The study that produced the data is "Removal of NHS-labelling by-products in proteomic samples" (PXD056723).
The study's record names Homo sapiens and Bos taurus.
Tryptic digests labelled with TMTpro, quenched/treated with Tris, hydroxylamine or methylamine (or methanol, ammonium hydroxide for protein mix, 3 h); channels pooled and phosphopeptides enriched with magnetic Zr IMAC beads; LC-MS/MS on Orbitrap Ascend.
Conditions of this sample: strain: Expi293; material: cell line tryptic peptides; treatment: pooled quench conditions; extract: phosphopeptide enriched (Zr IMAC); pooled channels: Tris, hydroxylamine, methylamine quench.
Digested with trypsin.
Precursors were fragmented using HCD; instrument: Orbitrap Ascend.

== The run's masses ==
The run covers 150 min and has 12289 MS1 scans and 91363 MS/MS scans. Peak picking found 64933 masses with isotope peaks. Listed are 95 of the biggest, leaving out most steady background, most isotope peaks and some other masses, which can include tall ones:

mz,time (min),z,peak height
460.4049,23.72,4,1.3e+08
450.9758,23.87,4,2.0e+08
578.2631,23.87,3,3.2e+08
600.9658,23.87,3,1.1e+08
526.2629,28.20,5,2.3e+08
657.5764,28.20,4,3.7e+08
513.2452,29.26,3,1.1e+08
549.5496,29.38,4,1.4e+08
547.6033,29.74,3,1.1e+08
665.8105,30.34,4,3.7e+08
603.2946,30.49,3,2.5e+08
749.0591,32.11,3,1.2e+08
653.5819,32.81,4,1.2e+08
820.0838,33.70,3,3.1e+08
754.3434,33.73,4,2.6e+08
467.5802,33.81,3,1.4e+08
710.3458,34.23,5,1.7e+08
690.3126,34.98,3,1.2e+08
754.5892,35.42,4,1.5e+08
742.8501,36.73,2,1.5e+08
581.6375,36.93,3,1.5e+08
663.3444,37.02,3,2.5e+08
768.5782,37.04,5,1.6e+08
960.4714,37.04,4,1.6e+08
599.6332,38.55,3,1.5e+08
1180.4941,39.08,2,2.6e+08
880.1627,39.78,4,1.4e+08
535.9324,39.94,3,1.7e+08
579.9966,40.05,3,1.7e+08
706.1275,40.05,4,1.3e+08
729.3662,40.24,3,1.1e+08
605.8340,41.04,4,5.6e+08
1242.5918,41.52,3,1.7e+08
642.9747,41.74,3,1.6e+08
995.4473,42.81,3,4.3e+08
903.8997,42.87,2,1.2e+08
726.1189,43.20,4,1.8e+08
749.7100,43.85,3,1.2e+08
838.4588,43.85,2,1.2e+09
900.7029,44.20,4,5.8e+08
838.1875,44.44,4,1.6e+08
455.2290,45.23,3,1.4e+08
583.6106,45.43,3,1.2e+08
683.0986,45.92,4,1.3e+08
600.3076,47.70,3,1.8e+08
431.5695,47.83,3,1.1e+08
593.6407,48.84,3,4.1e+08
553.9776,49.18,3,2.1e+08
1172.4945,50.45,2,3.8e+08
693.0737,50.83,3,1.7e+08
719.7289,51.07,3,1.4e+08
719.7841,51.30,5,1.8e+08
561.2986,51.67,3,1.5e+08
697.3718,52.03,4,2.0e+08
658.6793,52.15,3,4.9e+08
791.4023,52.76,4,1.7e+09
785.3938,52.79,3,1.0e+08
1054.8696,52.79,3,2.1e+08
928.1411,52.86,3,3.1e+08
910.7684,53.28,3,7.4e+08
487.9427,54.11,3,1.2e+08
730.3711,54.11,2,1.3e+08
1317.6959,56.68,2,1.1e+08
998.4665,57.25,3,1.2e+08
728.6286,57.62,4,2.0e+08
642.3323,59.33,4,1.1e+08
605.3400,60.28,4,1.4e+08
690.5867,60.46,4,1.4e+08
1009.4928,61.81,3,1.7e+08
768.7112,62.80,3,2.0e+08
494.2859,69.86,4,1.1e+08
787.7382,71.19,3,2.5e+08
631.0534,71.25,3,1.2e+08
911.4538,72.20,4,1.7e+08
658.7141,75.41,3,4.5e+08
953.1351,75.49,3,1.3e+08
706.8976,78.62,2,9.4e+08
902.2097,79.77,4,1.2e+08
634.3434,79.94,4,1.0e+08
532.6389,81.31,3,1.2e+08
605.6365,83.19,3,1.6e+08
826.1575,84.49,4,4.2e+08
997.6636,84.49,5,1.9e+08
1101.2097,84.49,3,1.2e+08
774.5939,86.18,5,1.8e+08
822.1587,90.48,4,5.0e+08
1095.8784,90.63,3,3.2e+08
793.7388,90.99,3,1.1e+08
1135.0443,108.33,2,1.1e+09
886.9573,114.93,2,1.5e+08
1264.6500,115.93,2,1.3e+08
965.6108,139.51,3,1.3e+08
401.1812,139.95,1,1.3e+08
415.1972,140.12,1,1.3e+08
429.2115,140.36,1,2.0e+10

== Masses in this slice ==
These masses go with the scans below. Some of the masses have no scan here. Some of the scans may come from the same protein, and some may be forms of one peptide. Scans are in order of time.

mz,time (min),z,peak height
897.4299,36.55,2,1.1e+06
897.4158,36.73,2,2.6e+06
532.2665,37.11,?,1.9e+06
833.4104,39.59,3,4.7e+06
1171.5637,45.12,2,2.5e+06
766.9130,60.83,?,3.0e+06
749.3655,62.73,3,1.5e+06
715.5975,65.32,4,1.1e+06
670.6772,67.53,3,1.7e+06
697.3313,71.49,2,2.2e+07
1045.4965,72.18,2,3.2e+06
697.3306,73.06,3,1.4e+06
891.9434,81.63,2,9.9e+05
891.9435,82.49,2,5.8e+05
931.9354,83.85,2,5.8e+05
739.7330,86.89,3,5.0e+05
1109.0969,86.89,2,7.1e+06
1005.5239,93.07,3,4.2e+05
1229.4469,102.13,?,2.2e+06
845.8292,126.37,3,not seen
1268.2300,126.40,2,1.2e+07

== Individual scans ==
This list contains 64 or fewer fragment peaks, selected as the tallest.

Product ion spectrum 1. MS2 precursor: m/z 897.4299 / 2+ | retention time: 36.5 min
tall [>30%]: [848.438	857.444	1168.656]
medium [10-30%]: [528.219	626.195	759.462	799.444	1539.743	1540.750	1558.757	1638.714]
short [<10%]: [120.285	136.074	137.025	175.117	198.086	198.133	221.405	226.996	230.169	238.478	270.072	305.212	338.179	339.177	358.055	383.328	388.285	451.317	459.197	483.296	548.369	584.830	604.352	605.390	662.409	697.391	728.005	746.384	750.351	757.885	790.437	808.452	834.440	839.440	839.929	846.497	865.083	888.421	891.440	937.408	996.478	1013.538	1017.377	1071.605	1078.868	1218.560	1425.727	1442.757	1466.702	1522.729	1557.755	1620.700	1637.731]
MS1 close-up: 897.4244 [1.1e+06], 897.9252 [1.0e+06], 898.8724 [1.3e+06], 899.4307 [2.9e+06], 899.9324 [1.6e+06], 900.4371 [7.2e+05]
Fragment assignments:
tag ion: 305.212
y1: 451.317
b3: 459.197
b4-98: 528.219
y9^2: 584.830
y3: 605.390
b4: 626.195
y4: 662.409
y11-98^2: 697.391
y11^2: 746.384
y5: 759.462
y6: 846.497
parent-98^2: 848.438
parent-18^2: 888.421
b8-98: 937.408
b8-18: 1017.377
y8: 1071.605
y9: 1168.656
Putative peptide: [Acetyl]-MERS[Phospho]PPQSPGPGK[TMTpro]
ID confidence: very high, 99%

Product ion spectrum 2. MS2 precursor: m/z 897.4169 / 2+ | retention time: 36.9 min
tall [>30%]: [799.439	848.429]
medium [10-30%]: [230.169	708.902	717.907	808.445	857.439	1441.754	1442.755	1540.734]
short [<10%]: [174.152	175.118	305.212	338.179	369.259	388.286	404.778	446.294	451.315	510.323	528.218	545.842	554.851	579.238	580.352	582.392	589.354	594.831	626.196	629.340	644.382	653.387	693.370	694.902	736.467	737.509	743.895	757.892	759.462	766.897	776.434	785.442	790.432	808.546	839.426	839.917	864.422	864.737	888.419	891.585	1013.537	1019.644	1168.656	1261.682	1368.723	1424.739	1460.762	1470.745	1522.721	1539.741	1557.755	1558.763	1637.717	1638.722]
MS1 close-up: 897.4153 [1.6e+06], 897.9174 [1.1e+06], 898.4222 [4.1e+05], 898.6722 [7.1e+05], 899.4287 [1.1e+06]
The same precursor as scan 1 and at about the same time. Recurring here: that scan's b4, y1, y5 and y9.
Fragment assignments:
y1: 451.315
b4-98: 528.218
b4: 626.196
y5: 759.462
parent-98^2: 848.429
parent-18^2: 888.419
y9: 1168.656
Putative peptide: [Acetyl]-MERS[Phospho]PPQSPGPGK[TMTpro]
ID confidence: high, 85%
Runners-up: another sequence or form, very low, 15%

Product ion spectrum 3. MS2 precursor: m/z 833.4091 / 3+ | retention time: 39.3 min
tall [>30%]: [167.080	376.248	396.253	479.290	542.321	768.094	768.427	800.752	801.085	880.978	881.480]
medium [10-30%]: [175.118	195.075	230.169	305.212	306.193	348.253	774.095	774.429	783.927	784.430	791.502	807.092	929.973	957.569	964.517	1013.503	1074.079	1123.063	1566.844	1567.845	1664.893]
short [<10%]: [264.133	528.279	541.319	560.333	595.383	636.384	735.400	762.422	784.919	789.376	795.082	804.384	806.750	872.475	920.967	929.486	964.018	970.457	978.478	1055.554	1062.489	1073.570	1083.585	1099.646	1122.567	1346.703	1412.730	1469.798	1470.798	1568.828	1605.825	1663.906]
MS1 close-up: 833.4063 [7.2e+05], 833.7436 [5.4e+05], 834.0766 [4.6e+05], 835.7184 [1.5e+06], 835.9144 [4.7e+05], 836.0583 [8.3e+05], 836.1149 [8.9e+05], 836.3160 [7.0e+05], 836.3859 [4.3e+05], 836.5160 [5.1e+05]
Fragment assignments:
y1: 175.118
tag ion: 305.212
a1: 348.253
b1: 376.248
y4^2: 396.253
y6-98^2: 479.290
y6^2: 528.279
b3-98: 542.321
y12-98^2: 735.400
y13-98^2: 783.927
y13-98^2 iso1: 784.430
y4: 791.502
parent-98^3: 800.752
parent-98^3 iso1: 801.085
y15-98^2: 880.978
y15-98^2 iso1: 881.480
y15-18^2: 920.967
y15^2: 929.973
y6-98: 957.569
y6: 1055.554
y8-98: 1099.646
y12-98: 1469.798
y12-98 iso1: 1470.798
y13-98: 1566.844
y13-98 iso1: 1567.845
y14-98: 1663.906
Putative peptide: [TMTpro]-APS[Phospho]PPPPGSEAAPS[Phospho]PSK[TMTpro]R
ID confidence: very high, 99%

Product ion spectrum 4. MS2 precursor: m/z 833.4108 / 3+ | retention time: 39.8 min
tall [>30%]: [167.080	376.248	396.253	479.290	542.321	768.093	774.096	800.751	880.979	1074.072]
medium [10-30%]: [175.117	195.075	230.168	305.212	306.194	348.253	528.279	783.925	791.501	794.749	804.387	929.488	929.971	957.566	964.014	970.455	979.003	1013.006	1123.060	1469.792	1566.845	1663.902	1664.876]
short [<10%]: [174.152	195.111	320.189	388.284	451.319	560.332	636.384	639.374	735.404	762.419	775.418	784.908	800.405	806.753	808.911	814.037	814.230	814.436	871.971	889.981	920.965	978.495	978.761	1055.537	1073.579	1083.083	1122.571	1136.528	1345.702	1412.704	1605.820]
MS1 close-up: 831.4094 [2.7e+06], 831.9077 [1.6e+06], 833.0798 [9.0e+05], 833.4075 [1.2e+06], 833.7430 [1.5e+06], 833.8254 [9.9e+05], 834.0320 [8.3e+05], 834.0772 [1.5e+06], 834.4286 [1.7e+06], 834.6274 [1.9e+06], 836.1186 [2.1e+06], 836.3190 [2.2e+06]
The same precursor as scan 3 and at about the same time. Shared peaks include scan 3's b1, y1, y4, y4^2, y6, y6^2 and y15^2.
Fragment assignments:
y1: 175.117
internal PP: 195.111
tag ion: 305.212
a1: 348.253
b1: 376.248
y4^2: 396.253
y6-98^2: 479.290
y6^2: 528.279
b3-98: 542.321
b4-98: 639.374
y12-98^2: 735.404
y13-98^2: 783.925
y4: 791.501
parent-98^3: 800.751
y15-98^2: 880.979
y15-18^2: 920.965
y15^2: 929.971
y6-98: 957.566
y17-98^2: 1013.006
y6: 1055.537
b12-98: 1345.702
y12-98: 1469.792
y13-98: 1566.845
y14-98: 1663.902
Putative peptide: [TMTpro]-APS[Phospho]PPPPGSEAAPS[Phospho]PSK[TMTpro]R
ID confidence: high, 90%

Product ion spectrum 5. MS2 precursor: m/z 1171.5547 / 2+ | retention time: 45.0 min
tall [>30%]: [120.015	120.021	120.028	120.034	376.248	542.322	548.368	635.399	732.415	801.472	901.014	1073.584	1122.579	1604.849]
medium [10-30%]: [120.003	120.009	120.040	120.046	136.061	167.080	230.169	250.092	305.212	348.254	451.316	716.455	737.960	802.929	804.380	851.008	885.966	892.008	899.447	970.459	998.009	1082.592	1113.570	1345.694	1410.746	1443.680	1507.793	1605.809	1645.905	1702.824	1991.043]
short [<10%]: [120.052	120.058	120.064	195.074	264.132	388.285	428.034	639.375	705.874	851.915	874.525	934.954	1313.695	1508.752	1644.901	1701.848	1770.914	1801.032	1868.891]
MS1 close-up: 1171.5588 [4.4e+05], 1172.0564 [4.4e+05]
Against scan 3, the neutral mass is about 156.11 Da lighter. Shared peaks include scan 3's b1. Moved by the same mass, divided by the ion's charge: that scan's y4 to 635.399 (y3 here), y6 to 899.447 (y5 here), y15^2 to 851.915 (y14^2 here).
Fragment assignments:
tag ion: 305.212
a1: 348.254
b1: 376.248
y1: 451.316
b3-98: 542.322
y3: 635.399
b4-98: 639.375
y12-98^2: 705.874
y5-98: 801.472
y14-98^2: 802.929
y14^2: 851.915
y5: 899.447
y16-98^2: 934.954
parent-98^2: 1122.579
y11-98: 1313.695
b12-98: 1345.694
y12-98: 1410.746
b12: 1443.680
y13-98: 1507.793
y14-98: 1604.849
y14: 1702.824
y16-98: 1868.891
Putative peptide: [TMTpro]-APS[Phospho]PPPPGSEAAPS[Phospho]PSK[TMTpro]
ID confidence: very high, 98%

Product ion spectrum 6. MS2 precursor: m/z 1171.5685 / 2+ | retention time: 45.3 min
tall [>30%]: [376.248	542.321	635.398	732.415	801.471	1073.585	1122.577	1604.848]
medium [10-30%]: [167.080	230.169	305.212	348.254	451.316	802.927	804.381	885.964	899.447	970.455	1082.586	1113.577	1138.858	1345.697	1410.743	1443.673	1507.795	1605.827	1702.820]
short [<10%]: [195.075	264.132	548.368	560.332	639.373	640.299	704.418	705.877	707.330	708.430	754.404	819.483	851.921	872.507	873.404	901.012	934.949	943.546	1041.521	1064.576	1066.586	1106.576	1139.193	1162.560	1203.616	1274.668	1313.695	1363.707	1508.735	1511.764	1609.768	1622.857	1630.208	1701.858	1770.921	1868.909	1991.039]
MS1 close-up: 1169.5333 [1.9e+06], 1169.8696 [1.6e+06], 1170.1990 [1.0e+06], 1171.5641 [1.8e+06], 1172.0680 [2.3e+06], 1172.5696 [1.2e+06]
Same precursor as scan 5 and at about the same time. Shared peaks include that scan's b1, b12, y1, y3, y5, y14 and y14^2.
Fragment assignments:
tag ion: 305.212
a1: 348.254
b1: 376.248
y1: 451.316
b3-98: 542.321
y3: 635.398
b4-98: 639.373
b3: 640.299
y4-98: 704.418
y12-98^2: 705.877
y13-98^2: 754.404
y5-98: 801.471
y14-98^2: 802.927
y14^2: 851.921
y6-98: 872.507
y5: 899.447
y16-98^2: 934.949
y7-98: 943.546
y7: 1041.521
parent-98^2: 1122.577
parent-18^2: 1162.560
b10-98: 1203.616
b11-98: 1274.668
y11-98: 1313.695
b12-98: 1345.697
y12-98: 1410.743
b12: 1443.673
y13-98: 1507.795
y14-98: 1604.848
y14: 1702.820
y16-98: 1868.909
Putative peptide: [TMTpro]-APS[Phospho]PPPPGSEAAPS[Phospho]PSK[TMTpro]
ID confidence: very high, 99%

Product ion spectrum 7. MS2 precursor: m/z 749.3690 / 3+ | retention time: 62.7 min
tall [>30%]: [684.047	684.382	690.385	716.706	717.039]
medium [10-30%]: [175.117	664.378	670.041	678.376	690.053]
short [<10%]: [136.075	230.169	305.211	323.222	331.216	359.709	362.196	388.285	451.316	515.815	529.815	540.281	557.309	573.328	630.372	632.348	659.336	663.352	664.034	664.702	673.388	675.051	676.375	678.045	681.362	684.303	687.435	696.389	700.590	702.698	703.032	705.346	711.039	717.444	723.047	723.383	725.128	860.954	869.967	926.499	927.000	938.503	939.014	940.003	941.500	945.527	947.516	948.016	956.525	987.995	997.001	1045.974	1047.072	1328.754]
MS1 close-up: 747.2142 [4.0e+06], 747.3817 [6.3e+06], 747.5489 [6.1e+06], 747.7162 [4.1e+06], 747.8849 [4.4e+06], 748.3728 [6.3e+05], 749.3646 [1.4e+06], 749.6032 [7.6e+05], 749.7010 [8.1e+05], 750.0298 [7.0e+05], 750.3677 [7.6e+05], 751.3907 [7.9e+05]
Fragment assignments:
y1: 175.117
tag ion: 305.211
y2: 331.216
b4^2: 359.709
y6-98^2: 362.196
b8^2: 529.815
y4-17: 540.281
y4: 557.309
b9^2: 573.328
b11-98^2: 664.378
parent-98^3: 716.706
parent-98^3 iso1: 717.039
y6-98: 723.383
b7: 945.527
Putative peptide: [TMTpro]-ARGEIGGLSLS[Phospho]PS[Phospho]PERR
ID confidence: very high, 98%

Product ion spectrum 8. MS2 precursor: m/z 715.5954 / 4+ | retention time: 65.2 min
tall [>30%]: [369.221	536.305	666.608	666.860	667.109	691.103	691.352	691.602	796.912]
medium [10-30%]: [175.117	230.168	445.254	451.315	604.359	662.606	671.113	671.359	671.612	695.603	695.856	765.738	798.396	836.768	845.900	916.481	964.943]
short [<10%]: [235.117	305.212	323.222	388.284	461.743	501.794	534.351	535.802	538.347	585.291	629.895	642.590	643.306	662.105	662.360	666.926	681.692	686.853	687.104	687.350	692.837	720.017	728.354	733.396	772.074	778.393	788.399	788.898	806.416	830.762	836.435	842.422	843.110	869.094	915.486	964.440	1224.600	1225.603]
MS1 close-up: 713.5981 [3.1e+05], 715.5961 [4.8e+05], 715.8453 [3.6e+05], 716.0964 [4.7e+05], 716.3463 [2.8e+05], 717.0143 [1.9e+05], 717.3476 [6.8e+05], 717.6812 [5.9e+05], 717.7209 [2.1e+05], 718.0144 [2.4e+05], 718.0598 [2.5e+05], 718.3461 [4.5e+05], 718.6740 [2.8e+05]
Fragment assignments:
y1: 175.117
tag ion: 305.212
y3: 369.221
b5^2: 445.254
y8-98^2: 461.743
b6^2: 501.794
b7-98^2: 536.305
b7^2: 585.291
b3: 604.359
parent-98^4: 691.103
parent-98^4 iso1: 691.352
parent-98^4 iso2: 691.602
b4: 733.396
y14-98^2: 796.912
y14^2: 845.900
Putative peptide: [TMTpro]-GLEERLS[Phospho]PPLPHEERAQS[Phospho]PPR
ID confidence: high, 90%

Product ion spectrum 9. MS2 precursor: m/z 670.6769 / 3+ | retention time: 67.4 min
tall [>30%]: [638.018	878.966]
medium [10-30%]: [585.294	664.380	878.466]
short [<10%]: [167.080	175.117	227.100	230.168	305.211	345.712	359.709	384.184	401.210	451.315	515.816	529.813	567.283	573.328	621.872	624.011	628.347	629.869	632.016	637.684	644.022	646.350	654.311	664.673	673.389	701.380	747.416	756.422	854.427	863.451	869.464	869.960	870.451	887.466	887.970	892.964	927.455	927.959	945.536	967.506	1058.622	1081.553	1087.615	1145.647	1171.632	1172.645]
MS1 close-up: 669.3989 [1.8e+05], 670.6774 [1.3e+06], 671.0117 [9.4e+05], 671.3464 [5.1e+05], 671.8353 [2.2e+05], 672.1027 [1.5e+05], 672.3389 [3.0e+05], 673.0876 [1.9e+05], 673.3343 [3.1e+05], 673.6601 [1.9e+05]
Compared with scan 7, the neutral mass is about 236.08 Da lighter. The peaks in common include scan 7's b4^2, b7, b8^2, b9^2 and y1.
Fragment assignments:
y1: 175.117
internal PE: 227.100
tag ion: 305.211
b4^2: 359.709
y3-17: 384.184
y3: 401.210
b8^2: 529.813
y5-18: 567.283
b9^2: 573.328
y5: 585.294
b10^2: 629.869
parent-98^3: 638.018
y6-98: 654.311
b11-98^2: 664.380
parent-18^3: 664.673
b4-17: 701.380
b13-98^2: 756.422
y8-98: 854.427
b15-98^2: 869.464
b15-98^2 iso1: 869.960
b7: 945.536
y9-98: 967.506
b8: 1058.622
y11-98: 1081.553
b9: 1145.647
Putative peptide: [TMTpro]-ARGEIGGLSLS[Phospho]PSPER
ID confidence: very high, 98%

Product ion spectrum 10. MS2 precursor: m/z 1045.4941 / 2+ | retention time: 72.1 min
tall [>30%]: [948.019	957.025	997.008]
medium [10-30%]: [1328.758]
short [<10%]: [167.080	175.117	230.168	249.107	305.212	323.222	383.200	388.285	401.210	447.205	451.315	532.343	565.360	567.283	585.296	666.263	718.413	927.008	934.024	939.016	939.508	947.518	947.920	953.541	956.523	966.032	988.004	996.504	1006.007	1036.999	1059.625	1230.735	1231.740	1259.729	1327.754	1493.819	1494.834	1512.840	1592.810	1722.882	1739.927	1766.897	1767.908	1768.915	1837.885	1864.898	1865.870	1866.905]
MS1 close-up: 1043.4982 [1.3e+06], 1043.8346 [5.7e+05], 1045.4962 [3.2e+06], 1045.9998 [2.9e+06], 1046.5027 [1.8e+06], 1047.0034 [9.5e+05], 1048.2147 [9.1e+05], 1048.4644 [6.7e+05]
Fragment assignments:
y1: 175.117
tag ion: 305.212
y3-18: 383.200
y3: 401.210
b2: 532.343
y5-98: 567.283
b4: 718.413
parent-98^2: 996.504
parent-17^2: 1036.999
b11-98: 1327.754
Putative peptide: [TMTpro]-ARGEIGGLSLS[Phospho]PS[Phospho]PER
ID confidence: moderate, 70%
Runners-up: [TMTpro]-ARGEIGGLS[Phospho]LSPS[Phospho]PER, very low, 15%; another sequence or form, very low, 15%
The peaks do not settle the modification site.

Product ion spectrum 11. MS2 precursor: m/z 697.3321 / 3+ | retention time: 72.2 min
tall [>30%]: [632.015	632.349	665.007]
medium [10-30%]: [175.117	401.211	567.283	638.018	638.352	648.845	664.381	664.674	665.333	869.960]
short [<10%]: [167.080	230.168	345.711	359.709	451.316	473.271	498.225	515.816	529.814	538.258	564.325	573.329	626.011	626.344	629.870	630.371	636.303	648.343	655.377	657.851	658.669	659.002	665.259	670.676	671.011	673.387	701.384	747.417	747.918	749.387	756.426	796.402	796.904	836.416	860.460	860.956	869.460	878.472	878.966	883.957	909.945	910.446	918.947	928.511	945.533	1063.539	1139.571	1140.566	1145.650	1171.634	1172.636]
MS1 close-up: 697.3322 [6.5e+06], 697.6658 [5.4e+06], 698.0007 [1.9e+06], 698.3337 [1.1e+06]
Compared with scan 9, the neutral mass is about 79.97 Da heavier. Shared peaks include that scan's b4^2, b7, b8^2, b9, b9^2, b10^2, y1 and y3. Moved by the same mass: scan 9's y5 to 665.259.
Fragment assignments:
y1: 175.117
b4^2: 359.709
y3: 401.211
b7^2: 473.271
b8^2: 529.814
b9-18^2: 564.325
y5-98: 567.283
b9^2: 573.329
b10^2: 629.870
b10^2 iso1: 630.371
b11-98^2: 664.381
parent-98^3: 664.674
parent-98^3 iso1: 665.007
y5: 665.259
b4-17: 701.384
b13-98^2: 796.402
b13-98^2 iso1: 796.904
b7-17: 928.511
b7: 945.533
b9: 1145.650
Putative peptide: [TMTpro]-ARGEIGGLSLS[Phospho]PS[Phospho]PER
ID confidence: very high, 99%

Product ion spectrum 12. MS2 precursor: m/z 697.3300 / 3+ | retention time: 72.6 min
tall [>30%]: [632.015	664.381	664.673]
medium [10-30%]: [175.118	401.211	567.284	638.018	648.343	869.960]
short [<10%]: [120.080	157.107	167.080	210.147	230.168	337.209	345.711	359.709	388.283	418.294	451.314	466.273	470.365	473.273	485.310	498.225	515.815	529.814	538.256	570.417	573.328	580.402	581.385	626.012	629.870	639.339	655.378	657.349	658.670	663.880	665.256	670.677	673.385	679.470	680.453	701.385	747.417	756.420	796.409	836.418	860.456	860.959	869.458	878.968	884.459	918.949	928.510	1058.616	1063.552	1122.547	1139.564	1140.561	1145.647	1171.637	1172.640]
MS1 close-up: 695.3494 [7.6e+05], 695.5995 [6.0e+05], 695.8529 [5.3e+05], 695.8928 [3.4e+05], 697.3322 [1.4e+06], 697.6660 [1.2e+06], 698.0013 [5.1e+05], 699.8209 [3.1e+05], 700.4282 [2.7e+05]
Same precursor as scan 11 and at about the same time. Shared peaks include scan 11's b7^2, b8^2, b9, b9^2, b10^2, y1, y3 and y5.
Fragment assignments:
y1-18: 157.107
y1: 175.118
b4^2: 359.709
y3: 401.211
b7^2: 473.273
b8^2: 529.814
y5-98: 567.284
b9^2: 573.328
b10^2: 629.870
b11-98^2: 664.381
parent-98^3: 664.673
y5: 665.256
b4-17: 701.385
b13-98^2: 796.409
b7-17: 928.510
b8: 1058.616
b9: 1145.647
Putative peptide: [TMTpro]-ARGEIGGLSLS[Phospho]PS[Phospho]PER
ID confidence: very high, 99%

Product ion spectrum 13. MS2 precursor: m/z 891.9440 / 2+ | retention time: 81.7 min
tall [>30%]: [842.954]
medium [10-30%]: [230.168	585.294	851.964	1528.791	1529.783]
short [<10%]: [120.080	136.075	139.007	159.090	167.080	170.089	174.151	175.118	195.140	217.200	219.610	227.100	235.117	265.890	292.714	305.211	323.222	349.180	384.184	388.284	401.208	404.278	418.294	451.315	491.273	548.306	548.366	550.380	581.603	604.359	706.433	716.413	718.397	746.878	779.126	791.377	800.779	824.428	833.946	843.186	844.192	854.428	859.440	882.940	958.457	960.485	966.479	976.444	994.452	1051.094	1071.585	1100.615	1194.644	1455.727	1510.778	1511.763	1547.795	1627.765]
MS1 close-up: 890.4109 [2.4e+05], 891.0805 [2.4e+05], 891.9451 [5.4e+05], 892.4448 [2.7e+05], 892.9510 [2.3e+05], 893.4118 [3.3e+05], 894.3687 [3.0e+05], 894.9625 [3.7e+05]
Against scan 9, this peptide measures about 227.14 Da lighter. Shared peaks include that scan's y1, y3 and y5. Moved by the same mass: scan 9's b7 to 718.397 (b5 here).
Fragment assignments:
y1: 175.118
internal PE: 227.100
tag ion: 305.211
y3-17: 384.184
y3: 401.208
b2: 491.273
y5: 585.294
b3: 604.359
b5: 718.397
parent-98^2: 842.954
y8-98: 854.428
parent-18^2: 882.940
b9-98: 1100.615
y12-98: 1194.644
b13-98: 1510.778
Putative peptide: [TMTpro]-GEIGGLSLS[Phospho]PSPER
ID confidence: high, 85%
Runners-up: [TMTpro]-GEIGGLS[Phospho]LSPSPER, very low, 15%
The peaks do not settle the modification site.

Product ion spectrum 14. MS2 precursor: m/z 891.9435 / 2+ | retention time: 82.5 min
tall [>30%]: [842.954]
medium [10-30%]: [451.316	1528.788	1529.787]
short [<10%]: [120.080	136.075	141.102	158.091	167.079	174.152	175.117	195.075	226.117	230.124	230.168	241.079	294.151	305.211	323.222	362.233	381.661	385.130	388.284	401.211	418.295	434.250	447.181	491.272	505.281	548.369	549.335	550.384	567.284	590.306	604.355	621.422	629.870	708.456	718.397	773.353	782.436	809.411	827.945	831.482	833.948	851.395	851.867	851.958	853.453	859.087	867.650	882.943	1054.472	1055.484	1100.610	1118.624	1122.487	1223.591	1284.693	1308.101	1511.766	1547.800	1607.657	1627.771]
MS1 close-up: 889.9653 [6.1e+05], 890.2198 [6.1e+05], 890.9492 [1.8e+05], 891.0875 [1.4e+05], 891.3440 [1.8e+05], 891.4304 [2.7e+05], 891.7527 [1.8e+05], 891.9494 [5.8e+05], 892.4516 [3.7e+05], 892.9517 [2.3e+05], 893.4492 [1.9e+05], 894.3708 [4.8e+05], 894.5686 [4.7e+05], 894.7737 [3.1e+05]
The same precursor as scan 13. A modification may sit on another residue here, which would move the fragments between the two sites. Recurring here: scan 13's b2, b3, b5, y1 and y3.
Fragment assignments:
y1-17: 158.091
y1: 175.117
tag ion: 305.211
b1: 362.233
y3: 401.211
b2: 491.272
y5-98: 567.284
b3: 604.355
b5: 718.397
b6: 831.482
parent-98^2: 842.954
parent-18^2: 882.943
b9-18: 1100.610
b9: 1118.624
b11-98: 1284.693
Putative peptide: [TMTpro]-GEIGGLSLSPS[Phospho]PER
ID confidence: high, 95%

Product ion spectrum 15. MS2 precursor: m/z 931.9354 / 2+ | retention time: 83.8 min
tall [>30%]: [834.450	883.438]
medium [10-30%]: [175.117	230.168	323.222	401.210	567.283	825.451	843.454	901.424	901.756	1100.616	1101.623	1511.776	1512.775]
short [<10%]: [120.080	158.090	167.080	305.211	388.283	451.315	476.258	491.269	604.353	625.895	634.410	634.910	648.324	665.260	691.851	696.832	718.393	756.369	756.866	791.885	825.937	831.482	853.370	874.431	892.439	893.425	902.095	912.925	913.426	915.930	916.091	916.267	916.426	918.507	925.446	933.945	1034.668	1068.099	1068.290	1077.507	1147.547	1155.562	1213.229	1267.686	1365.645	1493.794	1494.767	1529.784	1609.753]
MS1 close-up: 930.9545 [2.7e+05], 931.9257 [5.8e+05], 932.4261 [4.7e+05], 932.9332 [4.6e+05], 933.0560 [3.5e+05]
Compared with scan 13, this peptide measures about 79.98 Da heavier. Shared peaks include scan 13's b2, b3, b5, y1 and y3. Moved by the same mass: scan 13's y5 to 665.260.
Fragment assignments:
y1-17: 158.090
y1: 175.117
tag ion: 305.211
y3: 401.210
b2: 491.269
y5-98: 567.283
b3: 604.353
y5: 665.260
b5: 718.393
b6: 831.482
b7: 918.507
b9-98: 1100.616
Putative peptide: [TMTpro]-GEIGGLSLS[Phospho]PS[Phospho]PER
ID confidence: high, 85%
Runners-up: another sequence or form, very low, 15%

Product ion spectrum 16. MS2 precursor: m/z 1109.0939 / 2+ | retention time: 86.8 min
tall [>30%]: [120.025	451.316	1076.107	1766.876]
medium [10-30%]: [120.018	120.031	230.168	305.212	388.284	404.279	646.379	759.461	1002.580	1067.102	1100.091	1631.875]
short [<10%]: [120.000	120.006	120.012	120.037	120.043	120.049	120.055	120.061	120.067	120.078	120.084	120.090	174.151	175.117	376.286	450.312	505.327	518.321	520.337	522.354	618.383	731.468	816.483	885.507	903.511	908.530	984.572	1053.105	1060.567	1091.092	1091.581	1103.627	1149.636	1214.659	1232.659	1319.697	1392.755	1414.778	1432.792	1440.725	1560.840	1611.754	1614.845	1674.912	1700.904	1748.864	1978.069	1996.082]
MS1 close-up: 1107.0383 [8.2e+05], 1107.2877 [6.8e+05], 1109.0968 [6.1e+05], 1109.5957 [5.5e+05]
Fragment assignments:
tag ion: 305.212
a1: 376.286
b1: 404.279
y1: 451.316
b2: 518.321
a3: 618.383
b3: 646.379
a4: 731.468
b4: 759.461
b5: 816.483
b6-18: 885.507
b6: 903.511
b7-18: 984.572
b7: 1002.580
parent-18^2: 1100.091
b8: 1103.627
b9-18: 1214.659
b9: 1232.659
y11-18: 1440.725
b14-18: 1748.864
b14: 1766.876
Putative peptide: [TMTpro]-VNQIGSVTEAIQAC[Trioxidation]K[TMTpro]
ID confidence: high, 85%
Runners-up: another sequence or form, very low, 15%

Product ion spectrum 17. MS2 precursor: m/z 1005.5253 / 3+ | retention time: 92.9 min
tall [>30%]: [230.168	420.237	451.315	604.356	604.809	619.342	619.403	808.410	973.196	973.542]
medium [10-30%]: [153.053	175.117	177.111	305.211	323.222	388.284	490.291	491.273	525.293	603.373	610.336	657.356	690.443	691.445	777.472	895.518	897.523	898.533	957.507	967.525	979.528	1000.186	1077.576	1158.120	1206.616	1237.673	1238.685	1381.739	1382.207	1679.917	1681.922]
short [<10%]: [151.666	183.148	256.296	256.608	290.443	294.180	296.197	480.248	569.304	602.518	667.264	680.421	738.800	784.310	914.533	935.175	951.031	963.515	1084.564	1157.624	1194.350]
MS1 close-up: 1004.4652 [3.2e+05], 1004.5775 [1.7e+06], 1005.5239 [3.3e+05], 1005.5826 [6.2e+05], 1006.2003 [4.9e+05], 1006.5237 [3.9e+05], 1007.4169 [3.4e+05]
Fragment assignments: no assignments
Putative peptide: unidentified

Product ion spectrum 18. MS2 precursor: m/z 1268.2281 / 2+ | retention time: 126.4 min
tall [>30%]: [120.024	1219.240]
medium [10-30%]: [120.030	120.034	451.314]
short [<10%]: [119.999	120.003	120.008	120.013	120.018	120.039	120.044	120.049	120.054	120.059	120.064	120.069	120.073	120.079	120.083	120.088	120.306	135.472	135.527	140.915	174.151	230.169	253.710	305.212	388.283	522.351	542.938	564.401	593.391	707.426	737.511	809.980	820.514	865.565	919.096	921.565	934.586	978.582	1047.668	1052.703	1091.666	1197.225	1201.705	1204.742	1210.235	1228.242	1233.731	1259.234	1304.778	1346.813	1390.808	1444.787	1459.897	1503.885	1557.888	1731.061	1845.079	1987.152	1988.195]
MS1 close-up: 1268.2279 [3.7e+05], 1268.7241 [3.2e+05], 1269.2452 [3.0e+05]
Fragment assignments:
tag ion: 305.212
y1: 451.314
y2: 522.351
y3: 593.391
y4: 707.426
b1: 737.511
y5: 820.514
b2: 865.565
y6: 921.565
b3-98: 934.586
y7: 978.582
b4-98: 1047.668
y8: 1091.666
y9: 1204.742
parent-98^2: 1219.240
b6-98: 1233.731
parent-18^2: 1259.234
b7-98: 1346.813
y11: 1390.808
b7: 1444.787
b8-98: 1459.897
y12: 1503.885
b8: 1557.888
b11-98: 1731.061
b12-98: 1845.079
b14-98: 1987.152
Putative peptide: [TMTpro]-K[TMTpro]QS[Phospho]LGELIGTLNAAK[TMTpro]
ID confidence: very high, 99%

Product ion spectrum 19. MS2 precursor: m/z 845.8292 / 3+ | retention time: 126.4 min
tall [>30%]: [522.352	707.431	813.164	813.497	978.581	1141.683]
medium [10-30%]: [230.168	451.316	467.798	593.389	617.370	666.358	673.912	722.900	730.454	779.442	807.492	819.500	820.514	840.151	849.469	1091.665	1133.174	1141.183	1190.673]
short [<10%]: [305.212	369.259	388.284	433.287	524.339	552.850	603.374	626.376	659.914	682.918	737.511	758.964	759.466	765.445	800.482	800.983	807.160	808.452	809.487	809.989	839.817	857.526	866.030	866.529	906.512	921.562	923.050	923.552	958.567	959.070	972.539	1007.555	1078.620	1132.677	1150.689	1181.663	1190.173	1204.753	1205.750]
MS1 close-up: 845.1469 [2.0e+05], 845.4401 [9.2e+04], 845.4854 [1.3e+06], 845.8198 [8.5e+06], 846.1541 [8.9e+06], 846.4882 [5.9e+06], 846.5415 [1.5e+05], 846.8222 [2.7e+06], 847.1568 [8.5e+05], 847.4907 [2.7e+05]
Same neutral mass as scan 18, at another charge and at about the same time. Recurring here: that scan's y2, y3, y4, y5, y6, y7, y8 and y9.
Fragment assignments:
tag ion: 305.212
b1^2: 369.259
b2^2: 433.287
y1: 451.316
b3-98^2: 467.798
y2: 522.352
b4-98^2: 524.339
b5-98^2: 552.850
y3: 593.389
b6-98^2: 617.370
b6^2: 666.358
b7-98^2: 673.912
y4: 707.431
b7^2: 722.900
b8-98^2: 730.454
b1: 737.511
b9-98^2: 758.964
b9-98^2 iso1: 759.466
b8^2: 779.442
b10-98^2: 809.487
b10-98^2 iso1: 809.989
parent-98^3: 813.164
parent-98^3 iso1: 813.497
y5: 820.514
parent-18^3: 839.817
parent-17^3: 840.151
b10-18^2: 849.469
b11-98^2: 866.030
b11-98^2 iso1: 866.529
b11-17^2: 906.512
y6: 921.562
b12-98^2: 923.050
b12-98^2 iso1: 923.552
b13-98^2: 958.567
b13-98^2 iso1: 959.070
y7: 978.581
b13^2: 1007.555
y8: 1091.665
y9: 1204.753
y9 iso1: 1205.750
Putative peptide: [TMTpro]-K[TMTpro]QS[Phospho]LGELIGTLNAAK[TMTpro]
ID confidence: very high, 99%

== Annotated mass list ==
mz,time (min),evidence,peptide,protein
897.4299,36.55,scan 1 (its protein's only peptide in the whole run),[Acetyl]-MERS[Phospho]PPQSPGPGK[TMTpro],TXNRD3 (rests on one peptide)
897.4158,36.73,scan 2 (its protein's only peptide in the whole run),[Acetyl]-MERS[Phospho]PPQSPGPGK[TMTpro],TXNRD3 (rests on one peptide)
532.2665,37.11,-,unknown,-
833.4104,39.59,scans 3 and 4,[TMTpro]-APS[Phospho]PPPPGSEAAPS[Phospho]PSK[TMTpro]R,SCARF2
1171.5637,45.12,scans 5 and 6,[TMTpro]-APS[Phospho]PPPPGSEAAPS[Phospho]PSK[TMTpro],SCARF2
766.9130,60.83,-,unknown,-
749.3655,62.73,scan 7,[TMTpro]-ARGEIGGLSLS[Phospho]PS[Phospho]PERR,SCARF2
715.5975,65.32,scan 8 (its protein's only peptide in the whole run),[TMTpro]-GLEERLS[Phospho]PPLPHEERAQS[Phospho]PPR,CEP164 (rests on one peptide)
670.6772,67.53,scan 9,[TMTpro]-ARGEIGGLSLS[Phospho]PSPER,SCARF2
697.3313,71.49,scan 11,[TMTpro]-ARGEIGGLSLS[Phospho]PS[Phospho]PER,SCARF2
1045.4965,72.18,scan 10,[TMTpro]-ARGEIGGLSLS[Phospho]PS[Phospho]PER (site uncertain),SCARF2
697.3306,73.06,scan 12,[TMTpro]-ARGEIGGLSLS[Phospho]PS[Phospho]PER,SCARF2
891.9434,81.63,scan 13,[TMTpro]-GEIGGLSLS[Phospho]PSPER (site uncertain),SCARF2
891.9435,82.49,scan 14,[TMTpro]-GEIGGLSLSPS[Phospho]PER,SCARF2
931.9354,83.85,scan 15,[TMTpro]-GEIGGLSLS[Phospho]PS[Phospho]PER,SCARF2
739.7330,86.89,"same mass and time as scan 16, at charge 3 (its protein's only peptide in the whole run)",[TMTpro]-VNQIGSVTEAIQAC[Trioxidation]K[TMTpro],ENO2 (rests on one peptide)
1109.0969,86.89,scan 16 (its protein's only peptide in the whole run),[TMTpro]-VNQIGSVTEAIQAC[Trioxidation]K[TMTpro],ENO2 (rests on one peptide)
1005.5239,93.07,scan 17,unknown,-
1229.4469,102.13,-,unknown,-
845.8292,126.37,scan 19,[TMTpro]-K[TMTpro]QS[Phospho]LGELIGTLNAAK[TMTpro],TPI1
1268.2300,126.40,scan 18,[TMTpro]-K[TMTpro]QS[Phospho]LGELIGTLNAAK[TMTpro],TPI1

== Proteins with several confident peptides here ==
- Scans 3, 4, 5, 6, 7, 9, 10, 11, 12, 13, 14 and 15: 5 peptides of Scavenger receptor class F member 2 (SCARF2, Q96GP6). These scans cover residues 641-657 and 685-702 of its 871 residues.